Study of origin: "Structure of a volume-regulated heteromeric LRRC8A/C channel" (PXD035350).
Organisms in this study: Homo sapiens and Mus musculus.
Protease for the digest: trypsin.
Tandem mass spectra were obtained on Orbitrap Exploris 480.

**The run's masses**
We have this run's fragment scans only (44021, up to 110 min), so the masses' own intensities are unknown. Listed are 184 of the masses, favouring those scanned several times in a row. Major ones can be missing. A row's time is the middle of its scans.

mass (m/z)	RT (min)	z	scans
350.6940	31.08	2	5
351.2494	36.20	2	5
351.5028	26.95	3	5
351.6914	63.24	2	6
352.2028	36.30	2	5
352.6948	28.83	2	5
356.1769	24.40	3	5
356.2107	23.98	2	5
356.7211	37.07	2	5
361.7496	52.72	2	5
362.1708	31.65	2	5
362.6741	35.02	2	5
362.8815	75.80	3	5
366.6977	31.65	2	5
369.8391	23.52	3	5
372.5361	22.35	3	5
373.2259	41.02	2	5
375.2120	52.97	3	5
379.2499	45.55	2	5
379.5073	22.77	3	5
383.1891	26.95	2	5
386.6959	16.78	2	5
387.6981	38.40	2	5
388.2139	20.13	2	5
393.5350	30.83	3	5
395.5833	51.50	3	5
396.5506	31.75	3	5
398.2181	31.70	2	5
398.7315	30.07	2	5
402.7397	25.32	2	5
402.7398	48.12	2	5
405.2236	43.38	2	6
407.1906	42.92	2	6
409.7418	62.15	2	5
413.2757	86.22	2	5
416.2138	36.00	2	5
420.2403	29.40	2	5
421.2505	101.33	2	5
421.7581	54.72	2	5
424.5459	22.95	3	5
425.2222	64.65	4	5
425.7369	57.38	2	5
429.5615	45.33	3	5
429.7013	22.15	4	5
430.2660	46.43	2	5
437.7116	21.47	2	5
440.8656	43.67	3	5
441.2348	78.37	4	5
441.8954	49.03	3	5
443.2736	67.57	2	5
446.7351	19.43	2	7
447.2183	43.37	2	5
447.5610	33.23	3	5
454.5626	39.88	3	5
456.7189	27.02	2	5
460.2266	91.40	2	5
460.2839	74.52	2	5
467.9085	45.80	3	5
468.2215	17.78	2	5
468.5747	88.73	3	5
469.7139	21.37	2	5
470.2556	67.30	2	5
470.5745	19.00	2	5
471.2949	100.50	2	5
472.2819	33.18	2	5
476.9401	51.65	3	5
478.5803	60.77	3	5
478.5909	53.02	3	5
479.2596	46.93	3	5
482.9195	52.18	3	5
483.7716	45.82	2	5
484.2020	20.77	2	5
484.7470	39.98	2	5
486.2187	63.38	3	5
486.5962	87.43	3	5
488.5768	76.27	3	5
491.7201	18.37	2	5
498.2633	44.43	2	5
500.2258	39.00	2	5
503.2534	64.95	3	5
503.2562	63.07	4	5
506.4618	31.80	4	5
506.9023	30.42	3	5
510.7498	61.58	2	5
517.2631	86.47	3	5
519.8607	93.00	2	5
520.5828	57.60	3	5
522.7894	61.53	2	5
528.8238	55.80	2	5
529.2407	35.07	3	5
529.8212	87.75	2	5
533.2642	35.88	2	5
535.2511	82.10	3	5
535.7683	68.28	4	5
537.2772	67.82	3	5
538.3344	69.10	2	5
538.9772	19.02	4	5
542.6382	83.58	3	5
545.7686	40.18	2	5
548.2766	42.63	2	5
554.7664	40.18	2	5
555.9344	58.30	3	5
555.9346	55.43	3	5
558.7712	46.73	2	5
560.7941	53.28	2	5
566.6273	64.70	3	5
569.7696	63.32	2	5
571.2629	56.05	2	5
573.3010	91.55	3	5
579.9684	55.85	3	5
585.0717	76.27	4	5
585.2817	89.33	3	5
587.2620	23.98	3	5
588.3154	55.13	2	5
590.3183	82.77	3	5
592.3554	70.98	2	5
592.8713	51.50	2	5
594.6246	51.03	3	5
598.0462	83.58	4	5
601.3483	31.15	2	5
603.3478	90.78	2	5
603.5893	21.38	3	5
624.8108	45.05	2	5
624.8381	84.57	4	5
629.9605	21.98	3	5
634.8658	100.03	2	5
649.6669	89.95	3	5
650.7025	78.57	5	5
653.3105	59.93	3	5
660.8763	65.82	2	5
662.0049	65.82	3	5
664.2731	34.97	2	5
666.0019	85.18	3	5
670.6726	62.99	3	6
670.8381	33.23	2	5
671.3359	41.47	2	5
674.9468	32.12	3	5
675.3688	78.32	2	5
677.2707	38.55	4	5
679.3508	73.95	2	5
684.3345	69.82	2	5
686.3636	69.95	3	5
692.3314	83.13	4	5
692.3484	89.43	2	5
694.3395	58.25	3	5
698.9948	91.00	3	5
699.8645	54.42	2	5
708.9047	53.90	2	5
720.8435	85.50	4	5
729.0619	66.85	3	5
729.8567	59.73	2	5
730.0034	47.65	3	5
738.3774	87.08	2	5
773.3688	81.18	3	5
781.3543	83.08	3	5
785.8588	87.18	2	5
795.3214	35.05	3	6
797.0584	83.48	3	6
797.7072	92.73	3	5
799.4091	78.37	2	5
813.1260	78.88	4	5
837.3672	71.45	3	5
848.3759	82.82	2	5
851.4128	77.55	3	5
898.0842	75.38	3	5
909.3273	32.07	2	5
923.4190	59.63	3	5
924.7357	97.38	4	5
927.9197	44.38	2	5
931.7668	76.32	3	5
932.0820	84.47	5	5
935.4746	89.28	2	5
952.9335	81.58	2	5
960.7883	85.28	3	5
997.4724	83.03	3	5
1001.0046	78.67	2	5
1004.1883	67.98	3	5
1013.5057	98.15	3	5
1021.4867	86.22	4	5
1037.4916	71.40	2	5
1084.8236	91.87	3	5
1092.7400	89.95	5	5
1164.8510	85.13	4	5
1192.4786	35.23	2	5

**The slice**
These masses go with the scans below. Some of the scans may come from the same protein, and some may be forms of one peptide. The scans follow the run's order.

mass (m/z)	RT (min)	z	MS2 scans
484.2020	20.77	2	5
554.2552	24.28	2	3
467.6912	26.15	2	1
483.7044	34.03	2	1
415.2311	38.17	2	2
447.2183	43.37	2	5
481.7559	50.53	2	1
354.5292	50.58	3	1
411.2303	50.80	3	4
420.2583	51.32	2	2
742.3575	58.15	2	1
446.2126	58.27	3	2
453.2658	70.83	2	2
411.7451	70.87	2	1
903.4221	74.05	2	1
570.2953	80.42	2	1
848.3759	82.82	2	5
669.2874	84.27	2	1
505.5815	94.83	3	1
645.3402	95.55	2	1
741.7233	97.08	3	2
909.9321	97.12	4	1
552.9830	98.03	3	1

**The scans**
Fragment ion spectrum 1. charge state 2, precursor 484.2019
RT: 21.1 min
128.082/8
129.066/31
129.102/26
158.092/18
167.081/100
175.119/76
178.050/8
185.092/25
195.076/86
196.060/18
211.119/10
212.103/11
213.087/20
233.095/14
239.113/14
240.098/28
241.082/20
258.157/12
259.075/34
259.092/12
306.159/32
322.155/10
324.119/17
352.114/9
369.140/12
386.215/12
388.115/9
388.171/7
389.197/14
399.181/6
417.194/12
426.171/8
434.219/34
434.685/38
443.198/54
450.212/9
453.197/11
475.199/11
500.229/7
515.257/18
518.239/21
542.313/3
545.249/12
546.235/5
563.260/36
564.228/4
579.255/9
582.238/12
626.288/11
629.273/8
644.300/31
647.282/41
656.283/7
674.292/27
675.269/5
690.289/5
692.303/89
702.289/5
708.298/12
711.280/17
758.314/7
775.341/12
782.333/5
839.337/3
Rank 1: QQEEM(+15.99)MR
Conf.: 60%
Could also be: QQEEMM(+15.99)R 40%
These differ only in where the modification sits.
From: Non-POU domain-containing octamer-binding protein (NONO, Q15233)
Assignments for the first candidate: {"175.119": "y1", "647.282": "y5-CH4SO", "306.159": "y2", "240.098": "b2-NH3", "518.239": "y4-CH4SO", "158.092": "y1-NH3", "711.280": "y5", "389.197": "y3-CH4SO", "239.113": "b2-H2O", "582.238": "y4", "369.140": "b3-NH3", "775.341": "y6-CH4SO", "475.199": "parent-H2O++", "453.197": "y3", "564.228": "y4-H2O", "839.337": "y6"}

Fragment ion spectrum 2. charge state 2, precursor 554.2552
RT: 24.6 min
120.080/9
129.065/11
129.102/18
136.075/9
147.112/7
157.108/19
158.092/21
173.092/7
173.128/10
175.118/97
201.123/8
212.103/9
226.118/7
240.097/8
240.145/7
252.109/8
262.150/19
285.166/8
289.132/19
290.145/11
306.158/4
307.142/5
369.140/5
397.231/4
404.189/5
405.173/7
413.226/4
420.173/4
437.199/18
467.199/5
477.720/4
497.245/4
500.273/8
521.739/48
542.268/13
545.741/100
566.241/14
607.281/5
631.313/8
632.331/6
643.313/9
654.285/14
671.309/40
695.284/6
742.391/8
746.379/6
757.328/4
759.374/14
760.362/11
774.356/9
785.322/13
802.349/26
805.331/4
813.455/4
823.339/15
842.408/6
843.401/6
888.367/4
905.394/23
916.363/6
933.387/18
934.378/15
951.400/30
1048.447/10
Rank 1: RQQEEMMR
Conf.: 99%
Could also be: none close
From: Non-POU domain-containing octamer-binding protein (NONO, Q15233)
Assignments: {"545.741": "parent-NH3++", "175.118": "y1", "671.309": "b5", "951.400": "y7", "802.349": "b6", "905.394": "a7", "158.092": "y1-NH3", "157.108": "y1-H2O", "289.132": "y2-NH3", "933.387": "b7", "437.199": "y3", "934.378": "y7-NH3", "823.339": "y6", "654.285": "b5-NH3", "566.241": "y4", "542.268": "b4", "785.322": "b6-NH3", "643.313": "a5", "774.356": "a6", "285.166": "b2", "695.284": "y5", "916.363": "b7-NH3", "467.199": "b7++", "306.158": "y2", "413.226": "b3", "420.173": "y3-NH3", "805.331": "y6-H2O"}

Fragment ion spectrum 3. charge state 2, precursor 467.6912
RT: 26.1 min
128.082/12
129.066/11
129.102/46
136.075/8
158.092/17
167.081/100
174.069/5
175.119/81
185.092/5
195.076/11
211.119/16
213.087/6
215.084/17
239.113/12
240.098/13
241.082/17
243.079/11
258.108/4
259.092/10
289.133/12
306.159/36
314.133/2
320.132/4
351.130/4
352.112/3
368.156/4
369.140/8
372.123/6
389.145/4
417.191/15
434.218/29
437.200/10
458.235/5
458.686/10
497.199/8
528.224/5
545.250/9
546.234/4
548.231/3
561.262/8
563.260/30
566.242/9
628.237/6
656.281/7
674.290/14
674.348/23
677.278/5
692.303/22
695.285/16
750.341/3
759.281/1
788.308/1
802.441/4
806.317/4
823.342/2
Against scan 2, this peptide measures about 173.13 Da lighter. The peaks in common include that scan's y1, y2, y3, y4, y5 and y6. Moved by the same mass: scan 2's b3 to 240.098 (b2 here), b4 to 369.140 (b3 here).
Rank 1: (-17.03)-QQEEMMR
Conf.: 99%
Could also be: none close
From: Non-POU domain-containing octamer-binding protein (NONO, Q15233)
Assignments: {"175.119": "y1", "306.159": "y2", "158.092": "y1-NH3", "695.285": "y5", "240.098": "b2", "289.133": "y2-NH3", "458.686": "parent-H2O++", "437.200": "y3", "566.242": "y4", "369.140": "b3", "677.278": "y5-H2O", "351.130": "b3-H2O", "806.317": "y6-NH3", "352.112": "b3-NH3", "548.231": "y4-H2O", "823.342": "y6"}

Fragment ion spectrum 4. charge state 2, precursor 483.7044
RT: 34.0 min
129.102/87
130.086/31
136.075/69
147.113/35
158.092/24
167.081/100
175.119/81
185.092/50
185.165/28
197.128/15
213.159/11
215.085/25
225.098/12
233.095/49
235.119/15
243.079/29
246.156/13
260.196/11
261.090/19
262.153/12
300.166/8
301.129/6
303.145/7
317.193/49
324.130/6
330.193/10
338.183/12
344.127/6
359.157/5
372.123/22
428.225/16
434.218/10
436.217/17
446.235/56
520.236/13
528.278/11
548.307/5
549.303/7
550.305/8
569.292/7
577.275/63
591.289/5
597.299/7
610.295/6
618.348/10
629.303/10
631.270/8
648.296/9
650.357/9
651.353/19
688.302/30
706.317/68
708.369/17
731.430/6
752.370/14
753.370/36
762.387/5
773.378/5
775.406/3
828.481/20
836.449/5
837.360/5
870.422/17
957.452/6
Rank 1: EMEMEAAR
Conf.: 99%
Could also be: none close
From: Non-POU domain-containing octamer-binding protein (NONO, Q15233)
Assignments: {"175.119": "y1", "706.317": "y6", "577.275": "y5", "446.235": "y4", "317.193": "y3", "233.095": "a2", "688.302": "y6-H2O", "243.079": "b2-H2O", "158.092": "y1-NH3", "372.123": "b3-H2O", "261.090": "b2", "428.225": "y4-H2O", "246.156": "y2", "300.166": "y3-NH3", "837.360": "y7"}

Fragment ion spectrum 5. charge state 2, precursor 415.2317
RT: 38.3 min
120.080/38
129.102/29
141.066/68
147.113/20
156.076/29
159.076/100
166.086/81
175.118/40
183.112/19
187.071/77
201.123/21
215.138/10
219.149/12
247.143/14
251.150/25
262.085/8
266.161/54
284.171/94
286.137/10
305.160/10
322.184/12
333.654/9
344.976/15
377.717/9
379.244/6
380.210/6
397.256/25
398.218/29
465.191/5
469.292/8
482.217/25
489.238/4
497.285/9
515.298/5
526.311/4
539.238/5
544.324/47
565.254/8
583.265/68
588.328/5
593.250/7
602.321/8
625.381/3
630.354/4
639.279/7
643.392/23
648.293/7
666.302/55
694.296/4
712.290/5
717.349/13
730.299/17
Rank 1: GEVFIHK
Conf.: 98%
Could also be: none close
From: Non-POU domain-containing octamer-binding protein (NONO, Q15233)
Assignments: {"159.076": "a2", "284.171": "y2", "187.071": "b2", "266.161": "y2-H2O", "544.324": "y4", "120.080": "imm. F", "398.218": "int(FIH)", "129.102": "y1-H2O", "397.256": "y3", "643.392": "y5", "147.113": "y1", "286.137": "b3", "497.285": "int(VFIH)", "377.717": "y6-H2O++", "379.244": "y3-H2O", "526.311": "y4-H2O"}

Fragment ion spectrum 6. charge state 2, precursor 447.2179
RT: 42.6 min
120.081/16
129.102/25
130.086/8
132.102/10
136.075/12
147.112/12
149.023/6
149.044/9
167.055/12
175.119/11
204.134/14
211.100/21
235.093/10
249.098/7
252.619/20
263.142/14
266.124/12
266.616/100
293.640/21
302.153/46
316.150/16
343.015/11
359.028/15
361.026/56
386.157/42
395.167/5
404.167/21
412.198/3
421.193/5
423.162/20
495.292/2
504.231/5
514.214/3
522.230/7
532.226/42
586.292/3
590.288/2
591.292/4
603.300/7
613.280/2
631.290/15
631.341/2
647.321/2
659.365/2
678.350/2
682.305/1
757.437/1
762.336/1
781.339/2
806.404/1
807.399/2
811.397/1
Rank 1: HEHQVML
Conf.: 85%
Could also be: anything else 15%
From: Non-POU domain-containing octamer-binding protein (NONO, Q15233)
Assignments: {"266.616": "b4++", "386.157": "b3-H2O", "532.226": "b4", "404.167": "b3", "316.150": "b5++", "631.290": "b5", "263.142": "y2", "132.102": "y1", "603.300": "a5", "249.098": "b2-H2O", "395.167": "int(EHQ)", "504.231": "a4", "514.214": "b4-H2O", "613.280": "b5-H2O", "762.336": "b6"}

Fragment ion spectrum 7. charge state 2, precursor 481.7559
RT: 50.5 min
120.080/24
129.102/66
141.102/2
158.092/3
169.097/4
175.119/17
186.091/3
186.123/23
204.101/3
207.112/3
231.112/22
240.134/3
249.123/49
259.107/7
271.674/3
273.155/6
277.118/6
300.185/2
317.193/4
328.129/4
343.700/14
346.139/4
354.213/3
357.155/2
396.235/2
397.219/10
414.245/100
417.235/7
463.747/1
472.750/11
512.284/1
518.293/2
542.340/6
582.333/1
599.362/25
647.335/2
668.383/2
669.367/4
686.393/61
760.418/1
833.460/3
Rank 1: EFSGKPAAR
Conf.: 99%
Could also be: none close
From: Non-POU domain-containing octamer-binding protein (NONO, Q15233)
Assignments: {"414.245": "y4", "686.393": "y7", "249.123": "a2", "599.362": "y6", "120.080": "imm. F", "186.123": "int(GK)", "175.119": "y1", "343.700": "y7++", "472.750": "parent-H2O++", "397.219": "y4-NH3", "417.235": "y8++", "259.107": "b2-H2O", "542.340": "y5", "277.118": "b2", "273.155": "int(SGK)", "169.097": "int(PA)", "317.193": "y3", "669.367": "y7-NH3", "346.139": "b3-H2O", "240.134": "int(PAA)", "833.460": "y8", "354.213": "int(GKPA)", "271.674": "y5++", "158.092": "y1-NH3", "668.383": "y7-H2O", "141.102": "int(PA-CO)", "396.235": "y4-H2O", "300.185": "y6++", "582.333": "y6-NH3"}

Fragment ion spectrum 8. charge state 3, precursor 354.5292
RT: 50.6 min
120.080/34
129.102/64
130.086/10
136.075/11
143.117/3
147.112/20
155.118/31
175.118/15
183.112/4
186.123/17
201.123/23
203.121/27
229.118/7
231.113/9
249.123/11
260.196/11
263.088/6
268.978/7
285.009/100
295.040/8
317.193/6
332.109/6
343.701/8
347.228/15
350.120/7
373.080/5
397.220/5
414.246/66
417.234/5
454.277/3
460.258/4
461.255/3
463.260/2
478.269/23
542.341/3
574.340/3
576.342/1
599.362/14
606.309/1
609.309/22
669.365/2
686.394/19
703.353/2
Against scan 7, the neutral mass is about 99.07 Da heavier. Recurring here: that scan's y1, y3, y4, y5, y6, y7, y7++ and y8++.
Rank 1: VEFSGKPAAR
Conf.: 99%
Could also be: none close
From: Non-POU domain-containing octamer-binding protein (NONO, Q15233)
Assignments: {"414.246": "y4", "120.080": "imm. F", "201.123": "a2", "686.394": "y7", "175.118": "y1", "599.362": "y6", "343.701": "y7++", "229.118": "b2", "317.193": "y3", "397.220": "y4-NH3", "417.234": "y8++", "542.341": "y5", "669.365": "y7-NH3"}

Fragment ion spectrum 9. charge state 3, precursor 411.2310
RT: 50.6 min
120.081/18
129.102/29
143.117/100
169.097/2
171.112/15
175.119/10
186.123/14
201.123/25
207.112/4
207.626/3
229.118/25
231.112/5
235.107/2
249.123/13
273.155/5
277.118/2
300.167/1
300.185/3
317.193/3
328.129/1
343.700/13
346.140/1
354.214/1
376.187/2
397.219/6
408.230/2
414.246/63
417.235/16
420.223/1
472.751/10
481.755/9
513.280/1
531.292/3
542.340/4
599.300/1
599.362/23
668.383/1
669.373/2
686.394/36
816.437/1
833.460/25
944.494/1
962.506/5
Against scan 8, the neutral mass is about 170.11 Da heavier. The peaks in common include scan 8's y1, y3, y4, y5, y6, y7, y7++ and y8++.
Rank 1: GIVEFSGKPAAR
Conf.: 99%
Could also be: none close
From: Non-POU domain-containing octamer-binding protein (NONO, Q15233)
Assignments: {"143.117": "a2", "414.246": "y4", "686.394": "y7", "201.123": "int(VE-CO)", "229.118": "int(VE)", "833.460": "y8", "599.362": "y6", "120.081": "imm. F", "417.235": "y8++", "171.112": "b2", "186.123": "int(GK)", "343.700": "y7++", "249.123": "int(EF-CO)", "472.751": "y9-H2O++", "175.119": "y1", "481.755": "y9++", "397.219": "y4-NH3", "273.155": "int(SGK)", "962.506": "y9", "542.340": "y5", "207.112": "int(FS-CO)", "531.292": "y10++", "207.626": "y4++", "317.193": "y3", "300.185": "y6++", "235.107": "int(FS)", "408.230": "y8-H2O++", "169.097": "int(PA)", "376.187": "int(VEF)", "277.118": "int(EF)", "669.373": "y7-NH3", "420.223": "int(FSGK)", "354.214": "int(GKPA)", "668.383": "y7-H2O", "300.167": "y3-NH3", "816.437": "y8-NH3", "944.494": "y9-H2O"}

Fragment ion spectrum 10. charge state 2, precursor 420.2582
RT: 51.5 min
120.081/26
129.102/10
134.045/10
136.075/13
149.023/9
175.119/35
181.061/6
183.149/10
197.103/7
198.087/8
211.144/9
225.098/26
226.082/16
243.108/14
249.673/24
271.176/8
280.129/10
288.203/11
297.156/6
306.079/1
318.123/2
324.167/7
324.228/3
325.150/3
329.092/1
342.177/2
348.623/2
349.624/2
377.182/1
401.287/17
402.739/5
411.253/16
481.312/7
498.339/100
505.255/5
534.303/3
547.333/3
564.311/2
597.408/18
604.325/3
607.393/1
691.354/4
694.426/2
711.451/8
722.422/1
Rank 1: QNVPIIR
Conf.: 99%
Could also be: none close
From: Vacuolar protein sorting-associated protein 53 homolog (VPS53, Q5VIR6)
Assignments: {"498.339": "y4", "175.119": "y1", "225.098": "b2-H2O", "249.673": "y4++", "597.408": "y5", "401.287": "y3", "226.082": "b2-NH3", "411.253": "parent-H2O++", "243.108": "b2", "288.203": "y2", "183.149": "int(PI-CO)", "211.144": "int(PI)", "271.176": "y2-NH3", "711.451": "y6", "324.167": "b3-H2O", "481.312": "y4-NH3", "325.150": "b3-NH3", "534.303": "b5-H2O", "324.228": "int(PII)", "342.177": "b3", "694.426": "y6-NH3"}

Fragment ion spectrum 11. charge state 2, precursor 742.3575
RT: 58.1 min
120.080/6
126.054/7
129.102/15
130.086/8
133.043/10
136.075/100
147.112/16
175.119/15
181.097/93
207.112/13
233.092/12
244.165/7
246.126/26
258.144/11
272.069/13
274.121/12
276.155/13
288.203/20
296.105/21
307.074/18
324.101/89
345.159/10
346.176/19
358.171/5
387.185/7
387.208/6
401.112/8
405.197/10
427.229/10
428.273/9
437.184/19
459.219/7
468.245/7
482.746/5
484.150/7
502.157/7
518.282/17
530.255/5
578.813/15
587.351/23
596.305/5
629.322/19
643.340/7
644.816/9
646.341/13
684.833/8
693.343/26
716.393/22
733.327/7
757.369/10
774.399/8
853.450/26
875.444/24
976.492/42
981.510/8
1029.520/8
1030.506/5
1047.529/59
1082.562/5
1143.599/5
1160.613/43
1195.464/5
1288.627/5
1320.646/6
Rank 1: YC(+57.02)LATTQQLEEK
Conf.: 99%
Could also be: none close
From: Vacuolar protein sorting-associated protein 53 homolog (VPS53, Q5VIR6)
Assignments: {"136.075": "imm. Y", "324.101": "b2", "1047.529": "y9", "1160.613": "y10", "976.492": "y8", "246.126": "int(C(+57.02)L-CO)", "875.444": "y7", "296.105": "a2", "437.184": "b3", "518.282": "y4", "147.112": "y1", "129.102": "y1-H2O", "646.341": "y5", "276.155": "y2", "274.121": "int(C(+57.02)L)", "258.144": "y2-H2O", "405.197": "y3", "345.159": "int(C(+57.02)LA)", "757.369": "y6-NH3", "133.043": "imm. C(cam)", "130.086": "y1-NH3", "774.399": "y6", "1029.520": "y9-H2O", "459.219": "int(TTQQ)", "387.185": "y3-H2O", "1320.646": "y11", "1030.506": "y9-NH3", "358.171": "int(TQQ)"}

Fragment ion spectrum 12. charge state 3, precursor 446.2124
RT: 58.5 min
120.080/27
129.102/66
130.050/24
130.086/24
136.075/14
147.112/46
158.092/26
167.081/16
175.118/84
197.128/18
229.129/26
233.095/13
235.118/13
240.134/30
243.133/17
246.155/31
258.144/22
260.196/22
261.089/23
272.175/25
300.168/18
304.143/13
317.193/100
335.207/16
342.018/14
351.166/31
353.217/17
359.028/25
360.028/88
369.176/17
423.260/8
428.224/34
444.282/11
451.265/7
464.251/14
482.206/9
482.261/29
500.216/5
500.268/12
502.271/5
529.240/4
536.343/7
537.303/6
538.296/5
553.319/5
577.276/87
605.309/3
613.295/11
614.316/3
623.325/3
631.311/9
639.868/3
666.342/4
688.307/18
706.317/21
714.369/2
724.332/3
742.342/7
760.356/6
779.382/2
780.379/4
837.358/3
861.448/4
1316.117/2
Relative to scan 4, this peptide measures about 370.22 Da heavier. The peaks in common include scan 4's y1, y2, y3, y5, y6 and y7. Shifted by that mass: that scan's b2 to 631.311 (b5 here).
Rank 1: EKLEMEMEAAR
Conf.: 99%
Could also be: none close
From: Non-POU domain-containing octamer-binding protein (NONO, Q15233)
Assignments: {"317.193": "y3", "577.276": "y5", "175.118": "y1", "428.224": "y4-H2O", "246.155": "y2", "240.134": "b2-H2O", "482.261": "b4-H2O", "229.129": "y2-NH3", "158.092": "y1-NH3", "261.089": "int(EM)", "258.144": "b2", "706.317": "y6", "300.168": "y3-NH3", "688.307": "y6-H2O", "353.217": "b3-H2O", "243.133": "int(LE)", "233.095": "int(EM-CO)", "500.268": "b4", "613.295": "b5-H2O", "631.311": "b5", "742.342": "b6-H2O", "760.356": "b6", "502.271": "int(KLEM)", "837.358": "y7"}

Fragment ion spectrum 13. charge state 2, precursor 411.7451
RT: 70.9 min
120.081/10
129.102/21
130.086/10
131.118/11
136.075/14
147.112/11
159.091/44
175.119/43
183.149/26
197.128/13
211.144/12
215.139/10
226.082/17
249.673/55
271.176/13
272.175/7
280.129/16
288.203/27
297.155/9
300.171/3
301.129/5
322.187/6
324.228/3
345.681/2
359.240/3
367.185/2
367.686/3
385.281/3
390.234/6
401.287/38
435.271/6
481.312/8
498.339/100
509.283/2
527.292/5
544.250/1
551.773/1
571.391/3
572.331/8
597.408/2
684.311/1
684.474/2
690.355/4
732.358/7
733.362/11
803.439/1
Relative to scan 10, this peptide measures about 17.03 Da lighter. Shared peaks include scan 10's y1, y2, y3, y4, y4++ and y5. Moved by the same mass: scan 10's b2 to 226.082.
Rank 1: (-17.03)-QNVPIIR
Conf.: 99%
Could also be: none close
From: Vacuolar protein sorting-associated protein 53 homolog (VPS53, Q5VIR6)
Assignments: {"498.339": "y4", "249.673": "y4++", "175.119": "y1", "401.287": "y3", "288.203": "y2", "183.149": "int(PI-CO)", "226.082": "b2", "271.176": "y2-NH3", "197.128": "int(VP)", "211.144": "int(PI)", "297.155": "a3", "481.312": "y4-NH3", "324.228": "int(PII)", "597.408": "y5"}
Another precursor seems to contribute: ELWLYHTAAK/3 at m/z 411.22, with y1 147.112, y4 390.234, y5 527.292, y6 690.355, y7 803.439

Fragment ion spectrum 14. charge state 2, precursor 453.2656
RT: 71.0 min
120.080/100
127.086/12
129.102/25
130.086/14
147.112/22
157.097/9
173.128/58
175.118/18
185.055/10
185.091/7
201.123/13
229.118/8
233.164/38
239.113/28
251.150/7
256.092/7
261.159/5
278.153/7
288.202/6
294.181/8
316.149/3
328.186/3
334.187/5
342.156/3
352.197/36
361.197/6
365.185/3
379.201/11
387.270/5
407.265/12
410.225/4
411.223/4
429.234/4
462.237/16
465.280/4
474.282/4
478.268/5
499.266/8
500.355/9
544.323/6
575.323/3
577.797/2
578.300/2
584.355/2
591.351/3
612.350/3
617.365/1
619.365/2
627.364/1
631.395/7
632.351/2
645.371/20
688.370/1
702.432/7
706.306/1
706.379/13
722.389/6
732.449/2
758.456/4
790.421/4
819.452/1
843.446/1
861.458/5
Rank 1: FITHLFK
Conf.: 99%
Could also be: none close
From: Vacuolar protein sorting-associated protein 53 homolog (VPS53, Q5VIR6)
Assignments: {"120.080": "imm. F", "233.164": "a2", "352.197": "int(ITH)", "129.102": "y1-H2O", "147.112": "y1", "645.371": "y5", "130.086": "y1-NH3", "407.265": "y3", "499.266": "b4", "294.181": "y2", "544.323": "y4", "261.159": "b2", "334.187": "int(ITH-H2O)", "758.456": "y6", "465.280": "int(ITHL)", "612.350": "b5", "584.355": "a5", "627.364": "y5-H2O"}
Another precursor seems to contribute: SLDLVTMK/2 at m/z 453.75, with b2 201.123, y2 278.153, b3 316.149, y3 379.201, b4 429.234, y4 478.268, y5 591.351, y6 706.379

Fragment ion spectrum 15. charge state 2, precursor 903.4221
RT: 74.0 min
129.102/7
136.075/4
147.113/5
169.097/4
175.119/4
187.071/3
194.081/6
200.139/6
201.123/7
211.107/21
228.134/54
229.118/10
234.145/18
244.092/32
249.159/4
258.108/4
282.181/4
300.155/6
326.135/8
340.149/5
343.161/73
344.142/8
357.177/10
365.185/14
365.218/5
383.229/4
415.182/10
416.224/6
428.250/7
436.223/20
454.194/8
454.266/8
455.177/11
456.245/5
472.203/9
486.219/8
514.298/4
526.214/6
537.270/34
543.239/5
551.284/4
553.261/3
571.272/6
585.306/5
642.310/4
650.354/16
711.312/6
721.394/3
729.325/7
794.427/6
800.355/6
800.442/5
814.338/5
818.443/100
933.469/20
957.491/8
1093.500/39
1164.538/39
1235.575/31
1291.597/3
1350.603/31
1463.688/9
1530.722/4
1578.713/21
Rank 1: VQDLDAAC(+57.02)DPALTAMSK
Conf.: 99%
Could also be: none close
From: Vacuolar protein sorting-associated protein 53 homolog (VPS53, Q5VIR6)
Assignments: {"818.443": "y8", "343.161": "b3", "228.134": "b2", "1164.538": "y11", "1093.500": "y10", "537.270": "y5", "244.092": "int(QD)", "1350.603": "y13", "1235.575": "y12", "211.107": "b2-NH3", "1578.713": "y15", "933.469": "y9", "436.223": "y4", "234.145": "y2", "650.354": "y6", "365.185": "y3", "357.177": "int(QDL)", "229.118": "int(DL)", "415.182": "int(DLDA)", "472.203": "int(QDLD)", "1463.688": "y14", "326.135": "b3-NH3", "454.266": "int(PALTA)", "201.123": "int(DL-CO)", "428.250": "a4", "129.102": "y1-H2O", "200.139": "a2", "300.155": "int(LDA)", "571.272": "b5", "147.113": "y1", "585.306": "int(PALTAM)", "456.245": "b4", "258.108": "int(DAA)", "282.181": "int(PAL)", "169.097": "int(PA)", "642.310": "b6", "383.229": "int(PALT)", "553.261": "b5-H2O", "187.071": "int(DA)", "721.394": "y7"}

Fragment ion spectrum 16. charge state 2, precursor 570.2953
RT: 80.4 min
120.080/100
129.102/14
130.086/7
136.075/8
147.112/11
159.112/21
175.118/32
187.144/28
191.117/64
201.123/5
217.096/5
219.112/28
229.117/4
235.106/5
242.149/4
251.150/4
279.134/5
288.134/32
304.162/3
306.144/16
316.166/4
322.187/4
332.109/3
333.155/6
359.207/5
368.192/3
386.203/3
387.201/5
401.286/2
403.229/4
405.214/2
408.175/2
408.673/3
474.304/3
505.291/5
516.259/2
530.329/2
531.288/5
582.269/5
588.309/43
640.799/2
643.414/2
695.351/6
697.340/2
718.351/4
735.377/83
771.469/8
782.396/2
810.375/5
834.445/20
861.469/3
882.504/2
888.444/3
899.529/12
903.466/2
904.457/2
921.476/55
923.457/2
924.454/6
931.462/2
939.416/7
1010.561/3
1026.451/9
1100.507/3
Rank 1: AFSVFGQVER
Conf.: 99%
Could also be: none close
From: Non-POU domain-containing octamer-binding protein (NONO, Q15233)
Assignments: {"120.080": "imm. F", "735.377": "y6", "191.117": "a2", "921.476": "y8", "588.309": "y5", "288.134": "b3-H2O", "175.118": "y1", "219.112": "b2", "834.445": "y7", "306.144": "b3", "333.155": "int(FGQ)", "201.123": "int(VE-CO)", "531.288": "y4", "387.201": "b4-H2O", "235.106": "int(FS)", "217.096": "int(FS-H2O)", "403.229": "y3", "229.117": "int(VE)", "718.351": "y6-NH3", "386.203": "y3-NH3", "304.162": "y2", "368.192": "y6++", "904.457": "y8-NH3", "903.466": "y8-H2O", "405.214": "b4"}

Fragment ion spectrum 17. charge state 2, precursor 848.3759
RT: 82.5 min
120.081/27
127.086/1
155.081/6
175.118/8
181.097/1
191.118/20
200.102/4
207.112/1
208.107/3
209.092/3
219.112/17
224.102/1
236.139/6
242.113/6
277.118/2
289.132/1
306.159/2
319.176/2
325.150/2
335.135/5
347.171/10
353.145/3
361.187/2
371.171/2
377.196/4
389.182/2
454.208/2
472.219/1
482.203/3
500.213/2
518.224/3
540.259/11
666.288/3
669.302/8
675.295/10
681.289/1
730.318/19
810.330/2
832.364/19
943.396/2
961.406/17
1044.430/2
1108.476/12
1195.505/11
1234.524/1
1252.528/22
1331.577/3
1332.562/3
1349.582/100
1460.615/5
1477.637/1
Rank 1: FAQPGSFEYEYAMR
Conf.: 99%
Could also be: none close
From: Non-POU domain-containing octamer-binding protein (NONO, Q15233)
Assignments: {"1349.582": "y11", "120.081": "imm. F", "1252.528": "y10", "191.118": "a2", "832.364": "y6", "730.318": "y12-H2O++", "961.406": "y7", "219.112": "b2", "1108.476": "y8", "1195.505": "y9", "540.259": "y4", "675.295": "y11++", "347.171": "b3", "669.302": "y5", "175.118": "y1", "242.113": "int(PGS)", "155.081": "int(PG)", "1460.615": "y12-NH3", "377.196": "y3", "200.102": "int(AQ)", "518.224": "int(PGSFE)", "666.288": "y11-H2O++", "1331.577": "y11-H2O", "1332.562": "y11-NH3", "306.159": "y2", "319.176": "a3", "389.182": "int(PGSF)", "277.118": "int(FE)", "943.396": "y7-H2O", "127.086": "int(PG-CO)", "1477.637": "y12", "1234.524": "y10-H2O", "224.102": "int(PGS-H2O)", "289.132": "y2-NH3", "681.289": "int(PGSFEY)"}

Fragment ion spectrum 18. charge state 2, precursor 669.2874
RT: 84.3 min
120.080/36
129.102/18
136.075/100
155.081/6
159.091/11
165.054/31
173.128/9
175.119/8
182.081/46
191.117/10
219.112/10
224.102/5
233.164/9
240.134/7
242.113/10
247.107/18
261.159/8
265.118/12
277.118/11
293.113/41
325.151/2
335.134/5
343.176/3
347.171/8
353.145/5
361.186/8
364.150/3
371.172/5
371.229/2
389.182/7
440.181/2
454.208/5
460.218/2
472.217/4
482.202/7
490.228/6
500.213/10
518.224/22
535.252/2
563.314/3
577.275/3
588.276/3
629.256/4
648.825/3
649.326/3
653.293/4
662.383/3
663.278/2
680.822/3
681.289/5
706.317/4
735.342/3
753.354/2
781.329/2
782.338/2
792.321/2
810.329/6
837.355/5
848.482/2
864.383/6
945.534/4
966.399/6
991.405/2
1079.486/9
Relative to scan 17, the neutral mass is about 358.18 Da lighter. The peaks in common include that scan's b2 and b3. Moved by the same mass: scan 17's y4 to 182.081 (y1 here), y11 to 991.405 (y8 here).
Rank 1: FAQPGSFEYEY
Conf.: 99%
Could also be: none close
From: Non-POU domain-containing octamer-binding protein (NONO, Q15233)
Assignments: {"136.075": "imm. Y", "182.081": "y1", "293.113": "y2-H2O", "120.080": "imm. F", "518.224": "int(PGSFE)", "277.118": "int(FE)", "219.112": "b2", "191.117": "a2", "242.113": "int(PGS)", "347.171": "b3", "389.182": "int(PGSF)", "155.081": "int(PG)", "864.383": "b8", "224.102": "int(PGS-H2O)", "681.289": "int(PGSFEY)", "364.150": "int(SFE)", "588.276": "b6", "735.342": "b7", "440.181": "int(FEY)", "991.405": "y8"}

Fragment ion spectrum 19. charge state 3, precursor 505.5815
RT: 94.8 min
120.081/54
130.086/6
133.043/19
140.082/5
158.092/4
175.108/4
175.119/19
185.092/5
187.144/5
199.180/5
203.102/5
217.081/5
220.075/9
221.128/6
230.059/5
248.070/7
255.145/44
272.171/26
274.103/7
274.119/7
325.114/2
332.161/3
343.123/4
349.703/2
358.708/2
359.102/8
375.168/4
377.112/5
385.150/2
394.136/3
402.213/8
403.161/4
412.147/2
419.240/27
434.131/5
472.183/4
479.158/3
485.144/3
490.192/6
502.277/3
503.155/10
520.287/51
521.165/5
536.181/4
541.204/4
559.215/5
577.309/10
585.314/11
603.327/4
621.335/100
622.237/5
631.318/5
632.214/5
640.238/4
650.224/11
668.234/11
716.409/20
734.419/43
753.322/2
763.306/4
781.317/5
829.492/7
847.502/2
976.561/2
Rank 1: C(+57.02)SEGSFLLTTFPR
Conf.: 99%
Could also be: none close
From: Non-POU domain-containing octamer-binding protein (NONO, Q15233)
Assignments: {"621.335": "y5", "120.081": "imm. F", "520.287": "y4", "255.145": "y2-NH3", "734.419": "y6", "419.240": "y3", "272.171": "y2", "716.409": "y6-H2O", "133.043": "a1", "175.119": "y1", "650.224": "b6-H2O", "668.234": "b6", "503.155": "b5-H2O", "220.075": "a2", "359.102": "b3-H2O", "402.213": "y3-NH3", "248.070": "b2", "829.492": "y7-H2O", "274.103": "int(SEG)", "377.112": "b3", "521.165": "b5", "185.092": "int(TT-H2O)", "203.102": "int(TT)", "781.317": "b7", "434.131": "b4", "230.059": "b2-H2O", "217.081": "int(SE)", "175.108": "int(TT-CO)", "158.092": "y1-NH3", "763.306": "b7-H2O", "603.327": "y5-H2O", "640.238": "a6", "502.277": "y4-H2O", "847.502": "y7", "358.708": "y6-H2O++", "976.561": "y8-H2O", "753.322": "a7"}

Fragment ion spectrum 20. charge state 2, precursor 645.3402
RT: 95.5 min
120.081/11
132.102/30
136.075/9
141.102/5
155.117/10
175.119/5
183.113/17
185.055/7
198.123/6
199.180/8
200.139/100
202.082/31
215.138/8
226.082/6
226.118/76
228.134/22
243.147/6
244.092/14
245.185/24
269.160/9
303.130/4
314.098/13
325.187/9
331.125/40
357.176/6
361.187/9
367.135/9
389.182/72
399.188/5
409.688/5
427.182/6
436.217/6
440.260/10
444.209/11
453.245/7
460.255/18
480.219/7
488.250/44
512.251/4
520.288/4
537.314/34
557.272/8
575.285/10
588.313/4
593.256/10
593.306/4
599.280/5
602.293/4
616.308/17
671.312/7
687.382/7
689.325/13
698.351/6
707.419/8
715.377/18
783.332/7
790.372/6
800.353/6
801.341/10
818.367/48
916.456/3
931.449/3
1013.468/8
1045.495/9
Rank 1: NLPQYVSNELL
Conf.: 99%
Could also be: none close
From: Non-POU domain-containing octamer-binding protein (NONO, Q15233)
Assignments: {"200.139": "a2", "389.182": "int(PQY)", "488.250": "int(PQYV)", "331.125": "int(SNE)", "132.102": "y1", "245.185": "y2", "228.134": "b2", "715.377": "b6", "616.308": "b5", "689.325": "int(PQYVSN)", "444.209": "int(SNEL)", "575.285": "int(PQYVS)", "325.187": "b3", "136.075": "imm. Y", "1045.495": "b9", "453.245": "b4", "687.382": "a6", "698.351": "b6-NH3", "357.176": "int(NEL)", "436.217": "b4-NH3", "599.280": "b5-NH3", "588.313": "a5", "916.456": "b8"}

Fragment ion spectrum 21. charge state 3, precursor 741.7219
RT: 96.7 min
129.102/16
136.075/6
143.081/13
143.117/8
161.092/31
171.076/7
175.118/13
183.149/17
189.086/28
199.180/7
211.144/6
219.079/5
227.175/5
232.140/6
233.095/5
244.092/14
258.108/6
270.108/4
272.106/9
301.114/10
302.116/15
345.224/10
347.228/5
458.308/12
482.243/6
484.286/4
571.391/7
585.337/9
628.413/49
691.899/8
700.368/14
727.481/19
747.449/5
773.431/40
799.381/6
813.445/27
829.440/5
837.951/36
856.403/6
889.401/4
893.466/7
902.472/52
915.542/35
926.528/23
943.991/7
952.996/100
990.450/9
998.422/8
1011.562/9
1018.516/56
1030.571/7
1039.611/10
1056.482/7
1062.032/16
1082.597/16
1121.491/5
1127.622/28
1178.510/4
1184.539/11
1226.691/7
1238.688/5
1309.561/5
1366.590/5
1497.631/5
Rank 1: C(+39.99)KPISMVGAEQLLLDTHSLK
Conf.: 40%
Could also be: anything else 60%
From: Vacuolar protein sorting-associated protein 53 homolog (VPS53, Q5VIR6), if the peptide is right
Assignments: {"813.445": "y7", "926.528": "y8", "129.102": "y1-H2O", "1184.539": "b11", "1039.611": "y9", "585.337": "y5", "272.106": "b2", "1056.482": "b10", "799.381": "b7", "856.403": "b8", "482.243": "b4", "347.228": "y3", "484.286": "y4"}

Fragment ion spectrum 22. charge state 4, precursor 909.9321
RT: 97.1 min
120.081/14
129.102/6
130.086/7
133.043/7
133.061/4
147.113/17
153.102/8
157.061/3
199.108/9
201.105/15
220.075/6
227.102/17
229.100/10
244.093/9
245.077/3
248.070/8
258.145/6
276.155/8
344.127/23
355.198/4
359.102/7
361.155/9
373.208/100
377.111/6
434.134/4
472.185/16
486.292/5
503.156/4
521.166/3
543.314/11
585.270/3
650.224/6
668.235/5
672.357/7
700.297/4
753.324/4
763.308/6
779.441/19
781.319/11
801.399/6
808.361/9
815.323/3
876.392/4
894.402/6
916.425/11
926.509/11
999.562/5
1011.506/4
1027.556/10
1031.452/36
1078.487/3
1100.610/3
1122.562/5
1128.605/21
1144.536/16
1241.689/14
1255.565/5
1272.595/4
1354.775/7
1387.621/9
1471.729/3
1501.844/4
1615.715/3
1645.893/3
Relative to scan 19, the neutral mass is about 2121.98 Da heavier. The peaks in common include that scan's b2, b3, b4, b5, b6 and b7.
Rank 1: C(+57.02)SEGSFLLTTFPRPVTVEPMDQLDDEEGLPEK
Conf.: 99%
Could also be: none close
From: Non-POU domain-containing octamer-binding protein (NONO, Q15233)
Assignments: {"373.208": "y3", "1031.452": "y9", "344.127": "int(PMD)", "227.102": "int(EP)", "147.113": "y1", "1144.536": "y10", "472.185": "int(PMDQ)", "201.105": "int(PM-CO)", "120.081": "imm. F", "543.314": "y5", "781.319": "b7", "916.425": "y8", "229.100": "int(PM)", "244.093": "int(DQ)", "808.361": "y14++", "1387.621": "y12", "199.108": "int(EP-CO)", "248.070": "b2", "276.155": "y2", "133.043": "a1", "130.086": "y1-NH3", "359.102": "b3-H2O", "672.357": "y6", "258.145": "y2-H2O", "377.111": "b3", "763.308": "b7-H2O", "894.402": "b8", "801.399": "y7", "220.075": "a2", "129.102": "y1-H2O", "650.224": "b6-H2O", "668.235": "b6", "486.292": "y4", "1255.565": "y11-NH3", "355.198": "y3-H2O", "700.297": "int(PMDQLD)", "434.134": "b4", "1272.595": "y11", "876.392": "b8-H2O", "503.156": "b5-H2O", "753.324": "a7", "1011.506": "b18++", "1615.715": "y14", "585.270": "int(PMDQL)", "245.077": "int(DE)", "521.166": "b5", "1078.487": "b10-H2O"}

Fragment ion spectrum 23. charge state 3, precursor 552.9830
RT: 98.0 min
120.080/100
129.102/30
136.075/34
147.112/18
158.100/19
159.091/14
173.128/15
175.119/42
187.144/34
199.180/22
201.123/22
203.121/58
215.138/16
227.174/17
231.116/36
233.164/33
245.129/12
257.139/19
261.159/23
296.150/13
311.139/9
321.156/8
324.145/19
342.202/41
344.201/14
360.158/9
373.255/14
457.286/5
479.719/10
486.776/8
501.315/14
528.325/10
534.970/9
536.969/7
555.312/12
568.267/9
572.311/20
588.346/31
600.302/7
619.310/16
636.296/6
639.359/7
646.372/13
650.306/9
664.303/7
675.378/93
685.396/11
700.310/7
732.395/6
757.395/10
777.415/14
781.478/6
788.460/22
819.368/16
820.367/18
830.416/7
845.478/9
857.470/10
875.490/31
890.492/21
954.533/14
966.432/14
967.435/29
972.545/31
Rank 1: MVLLDLPSISSQVVR
Conf.: 99%
Could also be: none close
From: Vacuolar protein sorting-associated protein 53 homolog (VPS53, Q5VIR6)
Assignments: {"675.378": "y6", "203.121": "a2", "175.119": "y1", "342.202": "int(LLD)", "231.116": "b2", "875.490": "y8", "588.346": "y5", "972.545": "y9", "788.460": "y7", "572.311": "b5", "344.201": "b3", "373.255": "y3", "954.533": "y9-H2O", "501.315": "y4", "685.396": "b6", "486.776": "y9++", "600.302": "int(PSISSQ)", "457.286": "b4"}

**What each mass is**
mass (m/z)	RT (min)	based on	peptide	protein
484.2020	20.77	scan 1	QQEEM(+15.99)MR (site uncertain)	NONO
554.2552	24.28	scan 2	RQQEEMMR	NONO
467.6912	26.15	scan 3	(-17.03)-QQEEMMR	NONO
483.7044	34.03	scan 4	EMEMEAAR	NONO
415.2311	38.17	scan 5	GEVFIHK	NONO
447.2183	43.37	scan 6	HEHQVML	NONO
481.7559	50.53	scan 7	EFSGKPAAR	NONO
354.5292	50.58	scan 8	VEFSGKPAAR	NONO
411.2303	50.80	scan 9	GIVEFSGKPAAR	NONO
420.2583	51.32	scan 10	QNVPIIR	VPS53
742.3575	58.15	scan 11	YC(+57.02)LATTQQLEEK	VPS53
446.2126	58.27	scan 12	EKLEMEMEAAR	NONO
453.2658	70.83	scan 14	FITHLFK	VPS53
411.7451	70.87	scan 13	(-17.03)-QNVPIIR	VPS53
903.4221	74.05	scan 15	VQDLDAAC(+57.02)DPALTAMSK	VPS53
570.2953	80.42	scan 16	AFSVFGQVER	NONO
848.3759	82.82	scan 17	FAQPGSFEYEYAMR	NONO
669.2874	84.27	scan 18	FAQPGSFEYEY	NONO
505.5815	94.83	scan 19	C(+57.02)SEGSFLLTTFPR	NONO
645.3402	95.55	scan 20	NLPQYVSNELL	NONO
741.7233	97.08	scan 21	C(+39.99)KPISMVGAEQLLLDTHSLK (only a guess)	VPS53, if the peptide is right
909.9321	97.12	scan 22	C(+57.02)SEGSFLLTTFPRPVTVEPMDQLDDEEGLPEK	NONO
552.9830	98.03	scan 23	MVLLDLPSISSQVVR	VPS53

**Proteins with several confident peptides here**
- Scans 1, 2, 3, 4, 5, 6, 7, 8, 9, 12, 16, 17, 18, 19, 20 and 22: 15 peptides of Non-POU domain-containing octamer-binding protein (NONO, Q15233). These scans cover residues 101-107, 154-164, 167-176, 191-202, 208-239, 257-270, 294-311 and 357-364 of its 471 residues.
- Scans 10, 11, 13, 14, 15 and 23: 5 peptides of Vacuolar protein sorting-associated protein 53 homolog (VPS53, Q5VIR6). These scans cover residues 561-572, 606-622, 647-653, 678-684 and 705-719 of its 832 residues. Scan 21 may belong here too.